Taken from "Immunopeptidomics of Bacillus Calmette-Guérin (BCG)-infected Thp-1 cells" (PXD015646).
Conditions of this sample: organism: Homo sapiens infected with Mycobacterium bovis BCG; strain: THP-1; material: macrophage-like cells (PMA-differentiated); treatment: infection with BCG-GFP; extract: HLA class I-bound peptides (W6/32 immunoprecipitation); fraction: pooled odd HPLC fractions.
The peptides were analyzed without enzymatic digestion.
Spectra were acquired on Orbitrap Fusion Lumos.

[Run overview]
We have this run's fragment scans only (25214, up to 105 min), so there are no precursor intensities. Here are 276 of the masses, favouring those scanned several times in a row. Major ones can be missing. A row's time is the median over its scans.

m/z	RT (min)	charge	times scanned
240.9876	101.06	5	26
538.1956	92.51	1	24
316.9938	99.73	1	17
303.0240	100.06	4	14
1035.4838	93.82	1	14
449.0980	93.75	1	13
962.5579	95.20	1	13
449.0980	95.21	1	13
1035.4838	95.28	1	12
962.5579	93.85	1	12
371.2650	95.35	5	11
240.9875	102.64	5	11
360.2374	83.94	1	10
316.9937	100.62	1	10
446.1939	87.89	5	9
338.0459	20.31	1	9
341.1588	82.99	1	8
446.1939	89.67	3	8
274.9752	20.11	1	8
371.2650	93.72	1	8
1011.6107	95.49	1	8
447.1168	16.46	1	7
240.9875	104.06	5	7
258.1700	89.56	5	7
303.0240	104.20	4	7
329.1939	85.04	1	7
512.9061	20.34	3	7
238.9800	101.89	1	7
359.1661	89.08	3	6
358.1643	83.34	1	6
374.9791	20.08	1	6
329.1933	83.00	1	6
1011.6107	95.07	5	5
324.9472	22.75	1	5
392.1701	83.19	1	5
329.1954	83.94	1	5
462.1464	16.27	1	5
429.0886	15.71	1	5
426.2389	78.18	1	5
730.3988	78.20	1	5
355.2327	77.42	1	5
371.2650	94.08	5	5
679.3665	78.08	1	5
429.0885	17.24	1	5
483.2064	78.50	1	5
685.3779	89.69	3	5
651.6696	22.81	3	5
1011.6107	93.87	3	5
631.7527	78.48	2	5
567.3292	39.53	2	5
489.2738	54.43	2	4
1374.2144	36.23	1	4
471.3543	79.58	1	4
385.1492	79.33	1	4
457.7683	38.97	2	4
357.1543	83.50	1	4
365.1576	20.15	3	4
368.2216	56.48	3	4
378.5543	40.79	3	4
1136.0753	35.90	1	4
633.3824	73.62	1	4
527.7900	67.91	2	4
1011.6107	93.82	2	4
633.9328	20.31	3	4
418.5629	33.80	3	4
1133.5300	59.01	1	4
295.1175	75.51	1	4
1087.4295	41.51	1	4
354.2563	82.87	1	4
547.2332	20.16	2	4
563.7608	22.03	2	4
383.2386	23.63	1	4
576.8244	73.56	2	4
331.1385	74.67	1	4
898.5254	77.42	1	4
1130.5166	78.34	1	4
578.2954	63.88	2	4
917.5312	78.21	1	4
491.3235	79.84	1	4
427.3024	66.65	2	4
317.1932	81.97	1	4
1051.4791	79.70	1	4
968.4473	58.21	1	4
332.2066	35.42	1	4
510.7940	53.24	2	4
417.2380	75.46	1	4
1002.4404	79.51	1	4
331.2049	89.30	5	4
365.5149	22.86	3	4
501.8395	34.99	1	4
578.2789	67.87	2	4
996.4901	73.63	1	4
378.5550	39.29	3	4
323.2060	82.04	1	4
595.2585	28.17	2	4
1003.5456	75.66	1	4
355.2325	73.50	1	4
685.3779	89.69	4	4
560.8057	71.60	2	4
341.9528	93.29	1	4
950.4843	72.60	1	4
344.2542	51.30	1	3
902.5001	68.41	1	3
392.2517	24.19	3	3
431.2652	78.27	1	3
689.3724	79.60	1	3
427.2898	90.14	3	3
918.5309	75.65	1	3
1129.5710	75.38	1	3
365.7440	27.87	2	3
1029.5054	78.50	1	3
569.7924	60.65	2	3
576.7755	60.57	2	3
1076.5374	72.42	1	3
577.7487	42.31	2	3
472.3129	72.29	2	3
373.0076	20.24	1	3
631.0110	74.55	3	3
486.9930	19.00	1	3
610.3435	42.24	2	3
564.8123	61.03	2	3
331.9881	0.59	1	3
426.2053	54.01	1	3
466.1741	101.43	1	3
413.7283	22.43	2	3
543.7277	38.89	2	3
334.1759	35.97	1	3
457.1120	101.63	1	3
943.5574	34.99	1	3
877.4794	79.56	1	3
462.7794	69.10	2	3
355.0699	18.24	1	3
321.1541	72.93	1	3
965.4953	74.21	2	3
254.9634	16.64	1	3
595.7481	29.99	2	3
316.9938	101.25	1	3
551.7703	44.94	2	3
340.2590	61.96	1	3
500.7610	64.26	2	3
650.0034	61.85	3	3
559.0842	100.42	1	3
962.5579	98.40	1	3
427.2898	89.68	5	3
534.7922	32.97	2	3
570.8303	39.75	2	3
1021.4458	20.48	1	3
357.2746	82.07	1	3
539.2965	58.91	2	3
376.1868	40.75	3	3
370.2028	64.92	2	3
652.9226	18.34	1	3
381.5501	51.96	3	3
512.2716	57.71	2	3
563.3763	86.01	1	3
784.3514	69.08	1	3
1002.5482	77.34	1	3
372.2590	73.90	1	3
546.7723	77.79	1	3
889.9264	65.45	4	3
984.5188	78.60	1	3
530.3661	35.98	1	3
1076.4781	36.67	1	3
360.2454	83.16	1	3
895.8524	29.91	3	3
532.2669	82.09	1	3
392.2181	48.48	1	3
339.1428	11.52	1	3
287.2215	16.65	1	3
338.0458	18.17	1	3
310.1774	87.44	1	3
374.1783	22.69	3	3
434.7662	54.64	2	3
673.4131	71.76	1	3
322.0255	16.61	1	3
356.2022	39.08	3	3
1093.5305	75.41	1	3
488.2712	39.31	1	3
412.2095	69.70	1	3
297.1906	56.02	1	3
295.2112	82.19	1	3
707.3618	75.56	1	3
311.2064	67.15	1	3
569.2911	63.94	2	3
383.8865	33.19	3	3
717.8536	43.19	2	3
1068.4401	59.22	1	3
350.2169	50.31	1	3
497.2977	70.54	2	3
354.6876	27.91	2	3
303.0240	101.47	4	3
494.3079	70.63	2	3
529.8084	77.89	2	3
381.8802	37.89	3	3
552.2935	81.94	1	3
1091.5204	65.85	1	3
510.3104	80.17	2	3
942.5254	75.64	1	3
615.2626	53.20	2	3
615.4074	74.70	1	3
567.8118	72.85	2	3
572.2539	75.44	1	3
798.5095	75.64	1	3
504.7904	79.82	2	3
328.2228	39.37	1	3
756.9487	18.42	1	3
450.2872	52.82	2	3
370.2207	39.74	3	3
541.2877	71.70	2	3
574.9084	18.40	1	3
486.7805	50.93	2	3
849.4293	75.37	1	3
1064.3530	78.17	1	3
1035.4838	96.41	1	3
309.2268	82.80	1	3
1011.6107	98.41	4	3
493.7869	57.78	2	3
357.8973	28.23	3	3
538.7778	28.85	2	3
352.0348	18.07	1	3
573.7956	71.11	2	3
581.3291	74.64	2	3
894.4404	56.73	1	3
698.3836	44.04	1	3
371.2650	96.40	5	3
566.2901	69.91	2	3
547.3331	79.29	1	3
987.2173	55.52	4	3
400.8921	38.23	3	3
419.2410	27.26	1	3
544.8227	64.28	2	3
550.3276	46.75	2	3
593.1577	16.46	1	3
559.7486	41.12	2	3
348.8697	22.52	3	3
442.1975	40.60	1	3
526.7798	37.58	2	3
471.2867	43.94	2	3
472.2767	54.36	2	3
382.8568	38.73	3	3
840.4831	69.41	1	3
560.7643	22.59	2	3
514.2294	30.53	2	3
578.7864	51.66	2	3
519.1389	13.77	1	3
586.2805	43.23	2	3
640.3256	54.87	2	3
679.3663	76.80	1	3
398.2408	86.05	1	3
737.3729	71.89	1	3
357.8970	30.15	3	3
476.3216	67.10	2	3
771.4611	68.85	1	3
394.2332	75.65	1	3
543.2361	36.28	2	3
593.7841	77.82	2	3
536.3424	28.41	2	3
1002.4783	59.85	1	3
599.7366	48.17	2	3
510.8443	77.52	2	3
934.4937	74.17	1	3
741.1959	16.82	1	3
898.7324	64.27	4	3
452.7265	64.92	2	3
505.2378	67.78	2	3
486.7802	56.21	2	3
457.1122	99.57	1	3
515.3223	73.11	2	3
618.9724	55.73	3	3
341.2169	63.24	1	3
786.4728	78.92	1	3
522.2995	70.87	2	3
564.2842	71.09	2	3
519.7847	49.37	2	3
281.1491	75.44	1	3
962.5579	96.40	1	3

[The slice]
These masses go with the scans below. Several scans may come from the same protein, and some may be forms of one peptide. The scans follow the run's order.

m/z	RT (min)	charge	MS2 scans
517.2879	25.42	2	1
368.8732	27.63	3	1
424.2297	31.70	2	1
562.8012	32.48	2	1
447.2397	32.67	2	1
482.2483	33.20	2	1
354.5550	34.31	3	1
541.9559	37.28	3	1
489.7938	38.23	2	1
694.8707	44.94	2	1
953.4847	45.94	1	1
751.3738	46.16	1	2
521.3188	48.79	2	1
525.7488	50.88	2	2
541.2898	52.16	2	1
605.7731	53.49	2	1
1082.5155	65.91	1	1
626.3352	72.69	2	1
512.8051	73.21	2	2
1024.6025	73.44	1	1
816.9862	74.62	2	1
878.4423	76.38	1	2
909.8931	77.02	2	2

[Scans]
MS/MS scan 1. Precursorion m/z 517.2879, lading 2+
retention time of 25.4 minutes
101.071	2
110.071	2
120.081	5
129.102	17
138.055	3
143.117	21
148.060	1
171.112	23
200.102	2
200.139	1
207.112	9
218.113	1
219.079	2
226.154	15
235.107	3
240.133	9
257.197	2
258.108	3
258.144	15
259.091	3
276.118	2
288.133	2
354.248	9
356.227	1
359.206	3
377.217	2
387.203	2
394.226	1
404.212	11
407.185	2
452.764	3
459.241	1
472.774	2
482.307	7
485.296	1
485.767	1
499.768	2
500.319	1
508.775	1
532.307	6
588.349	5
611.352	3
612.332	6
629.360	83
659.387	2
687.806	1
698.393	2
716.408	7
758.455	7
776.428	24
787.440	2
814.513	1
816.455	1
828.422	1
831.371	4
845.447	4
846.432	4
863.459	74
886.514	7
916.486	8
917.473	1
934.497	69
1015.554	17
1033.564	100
Possible identities:
1. VASFPKKQE, 99%
Peaks accounted for: {"immonium Q": 101.07, "immonium F": 120.08, "a2": 143.12, "y1": 148.06, "b2": 171.11, "internal SF-28": 207.11, "internal PK": 226.15, "internal SF": 235.11, "b3-18": 240.13, "internal KK": 257.20, "y2-18": 258.11, "b3": 258.14, "y2-17": 259.09, "y2": 276.12, "internal PKK": 354.25, "b4-18": 387.20, "y3": 404.21, "y8-17(2+)": 459.24, "internal PKKQ": 482.31, "prec-17(2+)": 508.78, "y4": 532.31, "y5-18": 611.35, "y5-17": 612.33, "y5": 629.36, "b7": 758.46, "y6": 776.43, "y7-18": 845.45, "y7-17": 846.43, "y7": 863.46, "b8": 886.51, "y8-18": 916.49, "y8-17": 917.47, "y8": 934.50, "prec": 1033.56}

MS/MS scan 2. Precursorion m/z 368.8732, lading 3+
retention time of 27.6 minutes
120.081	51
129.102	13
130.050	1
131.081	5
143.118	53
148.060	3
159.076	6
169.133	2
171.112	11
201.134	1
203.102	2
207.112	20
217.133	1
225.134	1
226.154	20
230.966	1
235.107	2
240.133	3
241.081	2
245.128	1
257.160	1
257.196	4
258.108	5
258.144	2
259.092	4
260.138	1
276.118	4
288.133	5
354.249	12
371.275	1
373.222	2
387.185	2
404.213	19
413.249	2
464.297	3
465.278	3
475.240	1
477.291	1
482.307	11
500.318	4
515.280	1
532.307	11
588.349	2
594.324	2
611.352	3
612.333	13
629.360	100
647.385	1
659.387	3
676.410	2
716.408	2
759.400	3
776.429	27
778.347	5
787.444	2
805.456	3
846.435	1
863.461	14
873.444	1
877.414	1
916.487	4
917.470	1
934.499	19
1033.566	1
Compared with scan 1, the neutral mass is about 71.04 Da heavier. The peaks in common include scan 1's y1, y2, y3, y4, y5, y6, y7 and y8.
Possible identities:
1. AVASFPKKQE, 99%
Peaks accounted for: {"immonium F": 120.08, "y1-18": 130.05, "internal AS-28": 131.08, "a2": 143.12, "y1": 148.06, "internal AS": 159.08, "b2": 171.11, "internal SF-28": 207.11, "internal FP-28": 217.13, "internal PK": 226.15, "internal SF": 235.11, "internal FP": 245.13, "internal KQ": 257.16, "internal KK": 257.20, "y2-18": 258.11, "y4-17(2+)": 258.14, "y2-17": 259.09, "y2": 276.12, "internal PKK": 354.25, "internal FPK": 373.22, "y3-17": 387.19, "y3": 404.21, "internal PKKQ": 482.31, "y4-17": 515.28, "y4": 532.31, "y5-18": 611.35, "y5-17": 612.33, "y5": 629.36, "y6-17": 759.40, "y6": 776.43, "y7-17": 846.44, "y7": 863.46, "y8-18": 916.49, "y8-17": 917.47, "y8": 934.50, "y9": 1033.57}

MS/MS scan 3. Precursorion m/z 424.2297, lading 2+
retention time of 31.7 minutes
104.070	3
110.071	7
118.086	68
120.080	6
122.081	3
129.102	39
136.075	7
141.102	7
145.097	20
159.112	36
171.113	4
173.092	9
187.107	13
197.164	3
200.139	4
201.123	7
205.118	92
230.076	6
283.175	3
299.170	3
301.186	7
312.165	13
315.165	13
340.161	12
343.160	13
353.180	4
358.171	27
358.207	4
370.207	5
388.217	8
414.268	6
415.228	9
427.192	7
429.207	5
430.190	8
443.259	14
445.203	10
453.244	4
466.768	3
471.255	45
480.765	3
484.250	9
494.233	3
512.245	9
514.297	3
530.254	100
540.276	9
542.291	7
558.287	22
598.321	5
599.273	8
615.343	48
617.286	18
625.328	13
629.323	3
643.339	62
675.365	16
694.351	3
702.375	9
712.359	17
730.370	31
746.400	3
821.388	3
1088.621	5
Possible identities:
1. TAKGGDISV, 99%
Peaks accounted for: {"y1": 118.09, "a2": 145.10, "b2": 173.09, "y2-18": 187.11, "internal AK": 200.14, "internal IS": 201.12, "y2": 205.12, "internal GGD": 230.08, "b3-18": 283.18, "b3": 301.19, "internal GGDI": 343.16, "internal KGGD": 358.17, "b4": 358.21, "b5": 415.23, "b6-18": 512.25, "b6": 530.25, "a7": 615.34, "b7-18": 625.33, "b7": 643.34, "y7": 675.37, "a8": 702.38, "b8-18": 712.36, "b8": 730.37, "y8": 746.40}

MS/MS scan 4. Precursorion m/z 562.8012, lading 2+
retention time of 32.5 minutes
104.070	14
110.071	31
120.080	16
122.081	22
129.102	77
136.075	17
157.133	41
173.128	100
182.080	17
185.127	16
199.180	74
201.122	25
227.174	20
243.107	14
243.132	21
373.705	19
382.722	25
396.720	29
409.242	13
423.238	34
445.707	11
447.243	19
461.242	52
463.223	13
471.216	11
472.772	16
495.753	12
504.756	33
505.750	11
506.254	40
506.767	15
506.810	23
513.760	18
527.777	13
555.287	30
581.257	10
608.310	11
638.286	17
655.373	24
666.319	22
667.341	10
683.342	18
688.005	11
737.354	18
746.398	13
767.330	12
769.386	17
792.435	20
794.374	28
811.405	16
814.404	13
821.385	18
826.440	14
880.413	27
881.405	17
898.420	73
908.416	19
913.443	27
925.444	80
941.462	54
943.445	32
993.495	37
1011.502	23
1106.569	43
Possible identities:
1. LIEDHQKEL, 99%
Peaks accounted for: {"immonium H": 110.07, "a2": 199.18, "b2": 227.17, "y2-18": 243.13, "y8(2+)": 506.25, "b5": 608.31, "y6": 769.39, "y7-18": 880.41, "y7-17": 881.41, "y7": 898.42, "b8": 993.50, "y8": 1011.50}

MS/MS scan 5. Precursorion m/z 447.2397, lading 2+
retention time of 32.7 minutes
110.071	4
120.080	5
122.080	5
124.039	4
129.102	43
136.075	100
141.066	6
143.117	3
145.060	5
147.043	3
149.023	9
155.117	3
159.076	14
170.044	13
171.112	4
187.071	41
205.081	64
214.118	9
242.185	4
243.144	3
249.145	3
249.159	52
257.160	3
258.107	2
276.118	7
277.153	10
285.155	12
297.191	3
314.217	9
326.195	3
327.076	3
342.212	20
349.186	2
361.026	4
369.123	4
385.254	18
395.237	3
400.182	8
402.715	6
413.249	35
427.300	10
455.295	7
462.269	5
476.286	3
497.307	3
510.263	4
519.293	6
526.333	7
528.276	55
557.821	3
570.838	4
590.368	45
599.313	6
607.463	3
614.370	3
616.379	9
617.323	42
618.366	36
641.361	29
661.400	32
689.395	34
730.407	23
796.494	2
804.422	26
Possible identities:
1. YLKGGVADA, 99%
Peaks accounted for: {"immonium Y": 136.08, "internal VA-28": 143.12, "internal VA": 171.11, "y2-18": 187.07, "y2": 205.08, "internal GGV": 214.12, "internal LK": 242.19, "internal KGG": 243.14, "a2": 249.16, "y3-18": 258.11, "y3": 276.12, "b2": 277.15, "internal GGVA": 285.16, "internal KGGV": 342.21, "b8(2+)": 402.72, "b4": 462.27, "b5": 519.29, "y7-18": 599.31, "y7": 617.32, "a7": 661.40, "b7": 689.40, "y8": 730.41, "b8": 804.42}

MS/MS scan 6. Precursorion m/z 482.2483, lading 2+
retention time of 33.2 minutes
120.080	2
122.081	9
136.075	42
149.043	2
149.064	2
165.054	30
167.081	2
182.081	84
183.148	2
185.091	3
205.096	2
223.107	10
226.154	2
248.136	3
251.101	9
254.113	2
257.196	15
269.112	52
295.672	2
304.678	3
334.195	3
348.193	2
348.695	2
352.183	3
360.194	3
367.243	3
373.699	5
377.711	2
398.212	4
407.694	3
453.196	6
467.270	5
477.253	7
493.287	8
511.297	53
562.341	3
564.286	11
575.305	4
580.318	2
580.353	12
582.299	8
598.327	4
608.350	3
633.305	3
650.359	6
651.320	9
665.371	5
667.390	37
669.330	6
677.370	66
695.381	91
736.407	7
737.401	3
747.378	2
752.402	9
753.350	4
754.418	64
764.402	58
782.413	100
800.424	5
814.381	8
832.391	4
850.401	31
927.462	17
Possible identities:
1. LPRGSPSSY, 99%
Peaks accounted for: {"immonium Y": 136.08, "internal SP-18": 167.08, "y1": 182.08, "a2": 183.15, "internal SP": 185.09, "y2-18": 251.10, "y2": 269.11, "b6-18(2+)": 295.67, "b6(2+)": 304.68, "b7(2+)": 348.19, "b3": 367.24, "internal PRGS": 398.21, "y4": 453.20, "b5-18": 493.29, "b5": 511.30, "a6": 580.35, "internal PRGSPS": 582.30, "b6": 608.35, "a7": 667.39, "b7-18": 677.37, "b7": 695.38, "y7": 753.35, "a8": 754.42, "b8-18": 764.40, "b8": 782.41, "y8-18": 832.39, "y8": 850.40}

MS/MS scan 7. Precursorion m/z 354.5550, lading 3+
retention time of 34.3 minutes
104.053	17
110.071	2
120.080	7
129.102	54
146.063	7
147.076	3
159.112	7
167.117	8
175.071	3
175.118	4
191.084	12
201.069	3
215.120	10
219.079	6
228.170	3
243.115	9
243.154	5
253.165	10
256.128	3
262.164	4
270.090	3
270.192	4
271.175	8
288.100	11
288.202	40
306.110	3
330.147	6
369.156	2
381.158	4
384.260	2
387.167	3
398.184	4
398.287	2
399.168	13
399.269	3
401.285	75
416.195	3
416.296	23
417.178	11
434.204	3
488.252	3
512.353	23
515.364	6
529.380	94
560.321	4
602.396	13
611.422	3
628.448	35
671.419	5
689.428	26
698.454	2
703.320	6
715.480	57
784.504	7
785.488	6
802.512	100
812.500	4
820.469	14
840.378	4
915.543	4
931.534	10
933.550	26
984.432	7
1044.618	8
Possible identities:
1. KMSSVKLRL, 99%
Peaks accounted for: {"immonium M": 104.05, "internal SS-28": 147.08, "internal SS": 175.07, "internal MS-28": 191.08, "internal MS-18": 201.07, "internal MS": 219.08, "internal VK": 228.17, "b2-17": 243.12, "y2-18": 270.19, "y2-17": 271.18, "internal MSS-18": 288.10, "y2": 288.20, "internal MSS": 306.11, "b3-17": 330.15, "y3-17": 384.26, "internal KLR": 398.29, "y3": 401.29, "b4-18": 416.20, "b4-17": 417.18, "b4": 434.20, "y4-17": 512.35, "y4": 529.38, "y5-17": 611.42, "y5": 628.45, "y6-17": 698.45, "y6": 715.48, "y7-18": 784.50, "y7-17": 785.49, "y7": 802.51, "y8-18": 915.54, "y8": 933.55}

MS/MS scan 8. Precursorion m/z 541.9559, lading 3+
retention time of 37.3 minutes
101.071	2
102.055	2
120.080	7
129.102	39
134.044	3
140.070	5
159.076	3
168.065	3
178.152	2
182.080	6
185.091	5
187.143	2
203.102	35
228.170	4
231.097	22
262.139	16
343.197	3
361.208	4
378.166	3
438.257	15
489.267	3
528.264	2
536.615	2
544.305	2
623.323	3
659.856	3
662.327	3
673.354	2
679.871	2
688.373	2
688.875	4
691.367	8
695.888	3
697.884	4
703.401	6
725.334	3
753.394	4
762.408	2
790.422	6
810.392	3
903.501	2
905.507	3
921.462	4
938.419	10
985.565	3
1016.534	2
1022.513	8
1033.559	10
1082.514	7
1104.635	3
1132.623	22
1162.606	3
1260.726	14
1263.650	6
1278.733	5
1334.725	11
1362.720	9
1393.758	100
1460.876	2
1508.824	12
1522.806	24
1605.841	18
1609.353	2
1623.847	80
Possible identities:
1. TEFQRMKTLQVKD, 99%
Peaks accounted for: {"immonium Q": 101.07, "immonium E": 102.06, "immonium F": 120.08, "y1": 134.04, "a2": 203.10, "internal VK": 228.17, "b2": 231.10, "y2": 262.14, "y3-18": 343.20, "y3": 361.21, "b3": 378.17, "y4": 489.27, "internal QRMK": 544.31, "b10-18(2+)": 623.32, "b5": 662.33, "b11-17(2+)": 673.35, "y11-18(2+)": 688.37, "y11-17(2+)": 688.88, "y6": 703.40, "y12-17(2+)": 753.39, "b7": 921.46, "b8": 1022.51, "b10": 1263.65, "a11": 1334.73, "b11": 1362.72, "y11": 1393.76, "y12": 1522.81, "prec": 1623.85}

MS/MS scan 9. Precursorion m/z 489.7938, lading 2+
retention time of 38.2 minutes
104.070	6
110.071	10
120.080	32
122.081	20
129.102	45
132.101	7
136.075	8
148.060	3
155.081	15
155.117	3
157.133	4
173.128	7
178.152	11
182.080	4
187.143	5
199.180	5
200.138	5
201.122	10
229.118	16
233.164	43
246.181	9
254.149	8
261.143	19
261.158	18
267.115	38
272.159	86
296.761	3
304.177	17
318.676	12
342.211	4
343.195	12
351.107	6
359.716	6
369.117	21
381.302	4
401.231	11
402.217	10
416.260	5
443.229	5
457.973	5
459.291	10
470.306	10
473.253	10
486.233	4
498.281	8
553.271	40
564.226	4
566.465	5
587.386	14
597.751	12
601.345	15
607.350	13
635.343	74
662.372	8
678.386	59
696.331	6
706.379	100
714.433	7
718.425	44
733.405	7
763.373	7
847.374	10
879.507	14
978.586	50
Possible identities:
1. FLMKAAAKV, 99%
Peaks accounted for: {"immonium F": 120.08, "a2": 233.16, "y2": 246.18, "b2": 261.16, "y7(2+)": 359.72, "y8(2+)": 416.26, "y5": 459.29, "y6": 587.39, "b6": 662.37, "y7": 718.43, "b7": 733.41}

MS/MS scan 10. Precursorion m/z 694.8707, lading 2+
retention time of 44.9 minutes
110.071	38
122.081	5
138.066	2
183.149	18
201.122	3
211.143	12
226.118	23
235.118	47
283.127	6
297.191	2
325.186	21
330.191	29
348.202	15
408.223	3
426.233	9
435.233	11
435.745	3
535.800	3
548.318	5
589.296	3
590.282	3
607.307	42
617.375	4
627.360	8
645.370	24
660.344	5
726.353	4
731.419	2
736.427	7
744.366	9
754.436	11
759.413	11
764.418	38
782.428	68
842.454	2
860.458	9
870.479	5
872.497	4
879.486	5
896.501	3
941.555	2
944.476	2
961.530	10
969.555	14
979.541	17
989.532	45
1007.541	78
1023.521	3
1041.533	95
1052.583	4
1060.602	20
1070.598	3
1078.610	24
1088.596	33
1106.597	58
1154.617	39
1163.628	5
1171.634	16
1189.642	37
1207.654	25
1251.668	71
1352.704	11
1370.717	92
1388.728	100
Possible identities:
1. HPLPTVHPQVTY, 99%
Peaks accounted for: {"immonium H": 110.07, "internal PL-28": 183.15, "internal TV": 201.12, "internal PL": 211.14, "internal PQ": 226.12, "b2": 235.12, "y2": 283.13, "internal PQV": 325.19, "b3-18": 330.19, "b3": 348.20, "internal PQVT": 426.23, "internal PTVH": 435.23, "y5-18": 589.30, "y5-17": 590.28, "y5": 607.31, "a6": 617.38, "b6-18": 627.36, "b6": 645.37, "internal PTVHPQ": 660.34, "y6-18": 726.35, "y6": 744.37, "a7": 754.44, "b7-18": 764.42, "b7": 782.43, "b8": 879.49, "y8": 944.48, "a9": 979.54, "b9-18": 989.53, "b9": 1007.54, "y9-18": 1023.52, "y9": 1041.53, "a10": 1078.61, "b10-18": 1088.60, "b10": 1106.60, "y10": 1154.62, "b11-18": 1189.64, "b11": 1207.65, "y11": 1251.67, "prec": 1388.73}

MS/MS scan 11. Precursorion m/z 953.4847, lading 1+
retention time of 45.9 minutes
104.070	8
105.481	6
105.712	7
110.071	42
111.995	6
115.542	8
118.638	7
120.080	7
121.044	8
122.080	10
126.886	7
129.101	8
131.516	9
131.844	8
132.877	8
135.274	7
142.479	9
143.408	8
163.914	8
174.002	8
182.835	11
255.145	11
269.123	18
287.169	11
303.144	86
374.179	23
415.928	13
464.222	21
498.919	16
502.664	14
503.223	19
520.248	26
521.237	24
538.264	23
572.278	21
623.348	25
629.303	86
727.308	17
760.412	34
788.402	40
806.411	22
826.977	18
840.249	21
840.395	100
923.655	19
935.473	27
Possible identities:
1. LPNGPTAHF, 98%
Peaks accounted for: {"immonium H": 110.07, "immonium F": 120.08, "internal PNG": 269.12, "y2": 303.14, "y3": 374.18, "internal PNGPTA": 538.26, "y5": 572.28, "y6": 629.30, "b8": 788.40, "y8": 840.40, "prec-18": 935.47}

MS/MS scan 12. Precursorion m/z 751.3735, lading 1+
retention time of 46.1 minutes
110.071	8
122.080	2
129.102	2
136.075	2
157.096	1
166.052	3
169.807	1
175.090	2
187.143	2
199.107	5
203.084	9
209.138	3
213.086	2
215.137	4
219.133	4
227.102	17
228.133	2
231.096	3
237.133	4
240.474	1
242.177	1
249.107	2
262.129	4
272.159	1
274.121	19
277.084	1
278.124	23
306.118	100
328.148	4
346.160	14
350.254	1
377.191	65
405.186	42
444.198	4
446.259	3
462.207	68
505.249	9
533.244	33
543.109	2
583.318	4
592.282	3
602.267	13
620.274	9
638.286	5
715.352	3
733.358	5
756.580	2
Possible identities:
1. [-17.0265]-QGHVGASL, 99%
Peaks accounted for: {"immonium H": 110.07, "internal VG-28": 129.10, "internal VG": 157.10, "internal HV-28": 209.14, "y2": 219.13, "internal VGA": 228.13, "internal HV": 237.13, "y3-18": 272.16, "a3": 278.12, "b3": 306.12, "a4": 377.19, "b4": 405.19, "b5-18": 444.20, "y5": 446.26, "b5": 462.21, "a6": 505.25, "b6": 533.24, "y6": 583.32, "a7": 592.28, "b7-18": 602.27, "b7": 620.27, "prec-18": 733.36}

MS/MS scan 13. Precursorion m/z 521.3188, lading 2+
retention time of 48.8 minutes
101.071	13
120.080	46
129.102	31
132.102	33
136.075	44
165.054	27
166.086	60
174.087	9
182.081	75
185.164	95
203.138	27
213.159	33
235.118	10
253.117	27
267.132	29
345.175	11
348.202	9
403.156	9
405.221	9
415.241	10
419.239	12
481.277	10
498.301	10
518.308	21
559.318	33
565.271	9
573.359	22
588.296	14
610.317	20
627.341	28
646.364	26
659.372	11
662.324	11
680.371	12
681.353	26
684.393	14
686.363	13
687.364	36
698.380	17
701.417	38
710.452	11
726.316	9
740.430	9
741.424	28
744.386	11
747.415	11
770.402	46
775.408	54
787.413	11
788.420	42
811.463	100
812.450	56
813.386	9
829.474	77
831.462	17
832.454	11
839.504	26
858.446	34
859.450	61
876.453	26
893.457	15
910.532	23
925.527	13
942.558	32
Possible identities:
1. VLQQKLEAI, 99%
Peaks accounted for: {"immonium Q": 101.07, "y1": 132.10, "a2": 185.16, "y2": 203.14, "b2": 213.16, "y7(2+)": 415.24, "internal LQQK": 498.30, "y5": 573.36, "y6-17": 684.39, "y6": 701.42, "b6": 710.45, "y7-18": 811.46, "y7-17": 812.45, "y7": 829.47, "b8": 910.53, "y8-17": 925.53, "y8": 942.56}
Probably co-isolated: LPHAVQETF, 2+, precursor 521.27. Ions: y1 166.09, y2 267.13, b3 348.20, b4 419.24, b5 518.31, b6 646.36, b7 775.41, b8 876.45

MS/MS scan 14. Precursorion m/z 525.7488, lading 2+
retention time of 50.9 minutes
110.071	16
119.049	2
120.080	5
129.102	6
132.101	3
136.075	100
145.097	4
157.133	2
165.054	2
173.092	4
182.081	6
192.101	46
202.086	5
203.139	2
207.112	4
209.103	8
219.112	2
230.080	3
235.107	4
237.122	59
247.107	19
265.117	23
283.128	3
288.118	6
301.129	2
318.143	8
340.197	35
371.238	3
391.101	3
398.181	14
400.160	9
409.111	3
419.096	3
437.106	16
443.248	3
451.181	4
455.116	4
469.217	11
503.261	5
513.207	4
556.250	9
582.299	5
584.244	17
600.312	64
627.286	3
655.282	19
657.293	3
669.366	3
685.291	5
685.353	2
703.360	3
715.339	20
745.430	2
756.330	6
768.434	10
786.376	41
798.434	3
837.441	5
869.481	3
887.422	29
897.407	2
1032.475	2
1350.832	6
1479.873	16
Possible identities:
1. YTADPYHAL, 99%
Peaks accounted for: {"immonium H": 110.07, "y1": 132.10, "immonium Y": 136.08, "internal TA-28": 145.10, "internal TA": 173.09, "y2": 203.14, "internal HA": 209.10, "a2": 237.12, "b2-18": 247.11, "b2": 265.12, "internal TAD": 288.12, "internal YH": 301.13, "b3-18": 318.14, "y3": 340.20, "internal PYH": 398.18, "b4": 451.18, "internal PYHA": 469.22, "y4": 503.26, "internal DPYH": 513.21, "y5": 600.31, "y6": 715.34, "y7": 786.38, "y8": 887.42}

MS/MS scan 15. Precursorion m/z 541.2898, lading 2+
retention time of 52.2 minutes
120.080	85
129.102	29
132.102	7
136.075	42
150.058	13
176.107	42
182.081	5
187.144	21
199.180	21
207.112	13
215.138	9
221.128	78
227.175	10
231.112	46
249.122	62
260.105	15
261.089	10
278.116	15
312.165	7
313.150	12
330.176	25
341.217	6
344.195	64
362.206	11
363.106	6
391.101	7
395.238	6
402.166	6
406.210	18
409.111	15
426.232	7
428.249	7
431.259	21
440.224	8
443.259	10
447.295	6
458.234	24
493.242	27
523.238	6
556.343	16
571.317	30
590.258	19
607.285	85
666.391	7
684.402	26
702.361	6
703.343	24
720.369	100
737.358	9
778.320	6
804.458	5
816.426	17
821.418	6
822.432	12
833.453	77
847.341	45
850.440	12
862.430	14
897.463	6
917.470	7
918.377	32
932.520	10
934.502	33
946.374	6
Possible identities:
1. FTIINSKQM, 99%
Peaks accounted for: {"immonium F": 120.08, "y1": 150.06, "internal TI-28": 187.14, "internal II-28": 199.18, "internal TI": 215.14, "a2": 221.13, "internal II": 227.18, "b2-18": 231.11, "b2": 249.12, "y2-18": 260.11, "y2-17": 261.09, "y2": 278.12, "internal NSK-18": 312.17, "internal NSK": 330.18, "internal IIN": 341.22, "b3-18": 344.20, "b3": 362.21, "y3": 406.21, "internal IINS": 428.25, "internal INSK": 443.26, "internal NSKQ": 458.23, "y4": 493.24, "b5-18": 571.32, "y5-17": 590.26, "y5": 607.29, "y6-18": 702.36, "y6-17": 703.34, "y6": 720.37, "b7": 804.46, "y7-17": 816.43, "y7": 833.45, "y8-17": 917.47, "b8": 932.52, "y8": 934.50}

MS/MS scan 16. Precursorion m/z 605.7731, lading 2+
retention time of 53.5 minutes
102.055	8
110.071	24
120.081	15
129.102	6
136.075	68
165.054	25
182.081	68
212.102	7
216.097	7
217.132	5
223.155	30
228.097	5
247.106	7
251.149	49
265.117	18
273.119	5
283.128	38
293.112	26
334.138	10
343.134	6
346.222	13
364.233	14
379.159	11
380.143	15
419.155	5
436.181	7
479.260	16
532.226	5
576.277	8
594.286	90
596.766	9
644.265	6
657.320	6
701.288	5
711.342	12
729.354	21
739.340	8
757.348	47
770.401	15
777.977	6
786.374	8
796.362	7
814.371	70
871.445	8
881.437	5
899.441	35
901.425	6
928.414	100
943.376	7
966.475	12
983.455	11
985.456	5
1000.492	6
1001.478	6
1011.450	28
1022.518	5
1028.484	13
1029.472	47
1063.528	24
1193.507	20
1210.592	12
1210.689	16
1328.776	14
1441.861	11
Possible identities:
1. HLIDDYGNTY, 99%
Peaks accounted for: {"immonium H": 110.07, "immonium Y": 136.08, "y1": 182.08, "internal NT": 216.10, "a2": 223.16, "b2": 251.15, "y2-18": 265.12, "internal GNT": 273.12, "y2": 283.13, "b3-18": 346.22, "b3": 364.23, "y3-18": 379.16, "y3-17": 380.14, "y4-18": 436.18, "b4": 479.26, "b5-18": 576.28, "b5": 594.29, "prec-18(2+)": 596.77, "a6": 729.35, "b6-18": 739.34, "b6": 757.35, "a7": 786.37, "b7-18": 796.36, "b7": 814.37, "b8": 928.41, "b9-18": 1011.45}

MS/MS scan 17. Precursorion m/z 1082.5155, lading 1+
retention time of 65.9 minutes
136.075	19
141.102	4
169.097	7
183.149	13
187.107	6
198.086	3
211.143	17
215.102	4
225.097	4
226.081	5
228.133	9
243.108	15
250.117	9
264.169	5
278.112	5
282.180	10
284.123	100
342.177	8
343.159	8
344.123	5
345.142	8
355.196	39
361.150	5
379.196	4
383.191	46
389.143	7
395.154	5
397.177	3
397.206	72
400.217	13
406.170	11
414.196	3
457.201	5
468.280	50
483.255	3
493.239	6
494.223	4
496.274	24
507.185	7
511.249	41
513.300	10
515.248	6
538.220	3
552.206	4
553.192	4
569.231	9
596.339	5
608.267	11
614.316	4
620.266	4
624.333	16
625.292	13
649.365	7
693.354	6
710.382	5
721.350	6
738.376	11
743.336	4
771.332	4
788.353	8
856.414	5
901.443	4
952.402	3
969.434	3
Possible identities:
1. LPADVQNYY, 99%
Peaks accounted for: {"immonium Y": 136.08, "a2": 183.15, "b2": 211.14, "b3": 282.18, "internal PAD": 284.12, "internal VQN": 342.18, "internal DVQ": 343.16, "y2": 345.14, "b4-18": 379.20, "internal PADV": 383.19, "b4": 397.21, "internal QNY": 406.17, "internal ADVQ": 414.20, "internal DVQN": 457.20, "a5": 468.28, "b5": 496.27, "internal PADVQ": 511.25, "y4-18": 569.23, "a6": 596.34, "b6": 624.33, "internal PADVQN": 625.29, "a7": 710.38, "b7-17": 721.35, "b7": 738.38, "b8": 901.44, "y8-17": 952.40, "y8": 969.43}

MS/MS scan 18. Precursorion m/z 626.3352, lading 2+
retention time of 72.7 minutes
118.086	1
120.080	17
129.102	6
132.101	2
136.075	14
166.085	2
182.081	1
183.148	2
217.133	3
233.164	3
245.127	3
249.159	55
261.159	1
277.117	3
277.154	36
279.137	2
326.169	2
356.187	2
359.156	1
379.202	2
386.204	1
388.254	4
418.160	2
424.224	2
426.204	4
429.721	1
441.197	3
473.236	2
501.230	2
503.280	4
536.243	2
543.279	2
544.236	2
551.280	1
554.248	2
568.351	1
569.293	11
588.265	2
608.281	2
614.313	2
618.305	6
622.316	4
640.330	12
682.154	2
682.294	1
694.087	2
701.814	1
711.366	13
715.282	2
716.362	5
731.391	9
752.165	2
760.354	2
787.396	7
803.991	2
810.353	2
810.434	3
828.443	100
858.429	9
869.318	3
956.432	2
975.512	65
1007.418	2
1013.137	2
Possible identities:
1. YIFPLDDKAAV, 99%
Peaks accounted for: {"y1": 118.09, "immonium F": 120.08, "immonium Y": 136.08, "internal FP-28": 217.13, "internal IF-28": 233.16, "internal FP": 245.13, "a2": 249.16, "internal IF": 261.16, "b2": 277.15, "internal PLD": 326.17, "internal DDK": 359.16, "internal DKAA": 386.20, "y4": 388.25, "b3": 424.22, "internal PLDD": 441.20, "internal FPLD": 473.24, "y5": 503.28, "internal PLDDK": 569.29, "y6": 618.31, "internal PLDDKA": 640.33, "y7": 731.39, "y8-18": 810.43, "y8": 828.44, "y9": 975.51}

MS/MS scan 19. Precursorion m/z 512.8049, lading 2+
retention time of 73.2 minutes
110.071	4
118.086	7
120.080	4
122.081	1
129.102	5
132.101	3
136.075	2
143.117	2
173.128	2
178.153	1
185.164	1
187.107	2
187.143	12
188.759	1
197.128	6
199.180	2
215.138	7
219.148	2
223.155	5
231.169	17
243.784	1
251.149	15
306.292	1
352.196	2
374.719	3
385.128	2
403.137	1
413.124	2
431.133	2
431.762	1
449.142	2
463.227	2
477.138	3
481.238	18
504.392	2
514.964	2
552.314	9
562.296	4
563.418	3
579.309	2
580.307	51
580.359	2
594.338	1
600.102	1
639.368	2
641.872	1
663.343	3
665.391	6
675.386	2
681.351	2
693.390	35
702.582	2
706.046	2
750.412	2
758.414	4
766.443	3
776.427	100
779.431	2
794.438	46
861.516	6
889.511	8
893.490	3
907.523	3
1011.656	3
Possible identities:
1. HLTEVLTLV, 99%
Peaks accounted for: {"immonium H": 110.07, "y1": 118.09, "internal LT-28": 187.14, "internal LT-18": 197.13, "internal LT": 215.14, "a2": 223.16, "y2": 231.17, "b2": 251.15, "b3": 352.20, "b4-18": 463.23, "b4": 481.24, "a5": 552.31, "b5-18": 562.30, "b5": 580.31, "a6": 665.39, "b6-18": 675.39, "b6": 693.39, "a7": 766.44, "b7-18": 776.43, "b7": 794.44, "b8-18": 889.51, "b8": 907.52}

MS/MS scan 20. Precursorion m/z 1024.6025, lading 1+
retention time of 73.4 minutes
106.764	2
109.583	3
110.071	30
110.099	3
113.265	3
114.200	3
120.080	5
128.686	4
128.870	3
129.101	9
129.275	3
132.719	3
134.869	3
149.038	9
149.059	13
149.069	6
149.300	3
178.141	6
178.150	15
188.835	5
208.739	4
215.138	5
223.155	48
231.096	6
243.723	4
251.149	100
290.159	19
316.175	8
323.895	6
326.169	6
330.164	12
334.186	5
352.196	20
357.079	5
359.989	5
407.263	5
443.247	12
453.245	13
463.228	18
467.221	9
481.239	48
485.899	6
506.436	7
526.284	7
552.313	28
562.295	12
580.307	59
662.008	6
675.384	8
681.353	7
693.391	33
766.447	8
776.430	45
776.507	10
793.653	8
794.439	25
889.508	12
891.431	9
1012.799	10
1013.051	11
Same neutral mass as scan 19, at another charge and at about the same time. Shared peaks include scan 19's b2, b3, b4, b5, b6 and b7.
Possible identities:
1. HLTEVLTLV, 99%
Peaks accounted for: {"immonium H": 110.07, "internal LT": 215.14, "a2": 223.16, "internal TE": 231.10, "b2": 251.15, "internal TEV": 330.16, "b3": 352.20, "internal LTEV": 443.25, "a4": 453.25, "b4-18": 463.23, "b4": 481.24, "a5": 552.31, "b5-18": 562.30, "b5": 580.31, "b6-18": 675.38, "b6": 693.39, "a7": 766.45, "b7-18": 776.43, "b7": 794.44, "b8-18": 889.51}

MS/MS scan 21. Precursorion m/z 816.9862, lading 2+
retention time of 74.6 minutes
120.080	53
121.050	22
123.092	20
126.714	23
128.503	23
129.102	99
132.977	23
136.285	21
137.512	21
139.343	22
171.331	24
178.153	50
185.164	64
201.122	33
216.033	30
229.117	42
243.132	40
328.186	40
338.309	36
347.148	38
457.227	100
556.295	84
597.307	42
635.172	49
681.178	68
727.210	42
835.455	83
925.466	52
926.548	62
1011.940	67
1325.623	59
Possible identities: unidentified

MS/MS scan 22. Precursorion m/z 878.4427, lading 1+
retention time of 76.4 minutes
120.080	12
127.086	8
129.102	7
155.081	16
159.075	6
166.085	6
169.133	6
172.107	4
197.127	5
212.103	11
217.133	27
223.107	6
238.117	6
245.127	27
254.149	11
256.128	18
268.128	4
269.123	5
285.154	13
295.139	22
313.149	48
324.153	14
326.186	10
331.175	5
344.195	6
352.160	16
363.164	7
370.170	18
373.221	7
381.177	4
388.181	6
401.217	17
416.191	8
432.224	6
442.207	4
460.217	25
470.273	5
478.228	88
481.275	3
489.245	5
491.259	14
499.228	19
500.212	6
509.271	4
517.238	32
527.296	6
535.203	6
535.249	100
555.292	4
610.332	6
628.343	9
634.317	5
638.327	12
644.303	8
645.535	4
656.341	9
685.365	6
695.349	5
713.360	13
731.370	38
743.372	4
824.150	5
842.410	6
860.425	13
Possible identities:
1. FPVGPGTGF, 99%
Peaks accounted for: {"immonium F": 120.08, "internal GP-28": 127.09, "internal GP": 155.08, "internal GT": 159.08, "y1": 166.09, "internal PV-28": 169.13, "internal PV": 197.13, "internal GPG": 212.10, "a2": 217.13, "y2": 223.11, "internal PGT-18": 238.12, "b2": 245.13, "internal PVG": 254.15, "internal PGT": 256.13, "internal GPGT": 313.15, "y3": 324.15, "b3": 344.20, "y4-18": 363.16, "a4": 373.22, "y4": 381.18, "b4": 401.22, "y5-18": 460.22, "y5": 478.23, "internal PVGPGT": 509.27, "y6-18": 517.24, "a6": 527.30, "y6": 535.25, "b6": 555.29, "a7": 628.34, "y7": 634.32, "b7-18": 638.33, "b7": 656.34, "a8": 685.37, "b8-18": 695.35, "b8": 713.36, "y8": 731.37, "prec-18": 860.43}

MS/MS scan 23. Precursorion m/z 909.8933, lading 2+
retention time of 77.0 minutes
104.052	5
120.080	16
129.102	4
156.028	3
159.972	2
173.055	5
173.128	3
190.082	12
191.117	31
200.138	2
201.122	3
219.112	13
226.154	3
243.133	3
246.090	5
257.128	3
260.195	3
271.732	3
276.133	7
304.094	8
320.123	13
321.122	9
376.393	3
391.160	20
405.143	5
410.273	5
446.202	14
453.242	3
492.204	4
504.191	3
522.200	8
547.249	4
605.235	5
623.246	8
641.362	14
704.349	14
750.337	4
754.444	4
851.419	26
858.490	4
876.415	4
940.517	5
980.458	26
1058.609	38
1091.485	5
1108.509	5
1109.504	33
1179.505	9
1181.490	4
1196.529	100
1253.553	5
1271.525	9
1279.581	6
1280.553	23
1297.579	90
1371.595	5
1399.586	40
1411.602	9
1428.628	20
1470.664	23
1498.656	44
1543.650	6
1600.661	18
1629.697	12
Possible identities:
1. AFGDMTSEEFRQVMNG, 99%
Peaks accounted for: {"immonium M": 104.05, "immonium F": 120.08, "y2-17": 173.06, "y2": 190.08, "a2": 191.12, "b2": 219.11, "internal MN": 246.09, "b3": 276.13, "y3-17": 304.09, "internal FGD": 320.12, "y3": 321.12, "b4": 391.16, "internal GDMT": 405.14, "b5-18": 504.19, "b5": 522.20, "b6-18": 605.24, "b6": 623.25, "y6": 704.35, "y7": 851.42, "y8": 980.46, "y9-18": 1091.49, "y9": 1109.50, "y10-17": 1179.51, "y10": 1196.53, "b11": 1271.53, "y11-18": 1279.58, "y11-17": 1280.55, "y11": 1297.58, "a12": 1371.60, "b12": 1399.59, "y12-17": 1411.60, "y12": 1428.63, "a13": 1470.66, "b13": 1498.66, "y13": 1543.65, "y14": 1600.66, "b14": 1629.70}

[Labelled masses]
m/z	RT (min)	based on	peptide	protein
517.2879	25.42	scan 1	VASFPKKQE	COX7A2
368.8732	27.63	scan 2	AVASFPKKQE	COX7A2
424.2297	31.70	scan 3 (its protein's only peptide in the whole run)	TAKGGDISV	COX6B1 (rests on one peptide)
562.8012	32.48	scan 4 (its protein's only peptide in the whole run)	LIEDHQKEL	PCNT (rests on one peptide)
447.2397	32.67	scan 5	YLKGGVADA	COX7A2
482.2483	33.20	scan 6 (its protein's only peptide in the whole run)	LPRGSPSSY	MYO19 (rests on one peptide)
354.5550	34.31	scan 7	KMSSVKLRL	COMMD4
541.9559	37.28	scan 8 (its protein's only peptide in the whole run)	TEFQRMKTLQVKD	MPEG1 (rests on one peptide)
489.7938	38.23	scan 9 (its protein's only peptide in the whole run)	FLMKAAAKV	TERF1 (rests on one peptide)
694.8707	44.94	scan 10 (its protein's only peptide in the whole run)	HPLPTVHPQVTY	MTOR (rests on one peptide)
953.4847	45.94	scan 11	LPNGPTAHF	RPF1
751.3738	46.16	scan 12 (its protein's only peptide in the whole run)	[-17.0265]-QGHVGASL	PSMB10 (rests on one peptide)
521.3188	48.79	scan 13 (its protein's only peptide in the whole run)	VLQQKLEAI	USP14 (rests on one peptide)
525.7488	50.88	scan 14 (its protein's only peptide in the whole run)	YTADPYHAL	RBFOX2 (rests on one peptide)
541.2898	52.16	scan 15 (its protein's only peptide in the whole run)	FTIINSKQM	EMB (rests on one peptide)
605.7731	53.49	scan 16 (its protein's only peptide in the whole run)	HLIDDYGNTY	GNE (rests on one peptide)
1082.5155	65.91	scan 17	LPADVQNYY	SCAF11
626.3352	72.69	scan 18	YIFPLDDKAAV	PARP4
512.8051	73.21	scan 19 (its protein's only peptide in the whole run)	HLTEVLTLV	H6PD (rests on one peptide)
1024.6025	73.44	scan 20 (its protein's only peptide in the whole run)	HLTEVLTLV	H6PD (rests on one peptide)
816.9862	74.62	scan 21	unknown	-
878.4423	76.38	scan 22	FPVGPGTGF	DERL1
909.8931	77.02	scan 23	AFGDMTSEEFRQVMNG	CTSL

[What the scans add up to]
- Scans 1, 2 and 5: 3 peptides of Cytochrome c oxidase subunit 7A2, mitochondrial (COX7A2, P14406, Homo sapiens). These scans cover residues 44-52 and 74-83 of its 83 residues.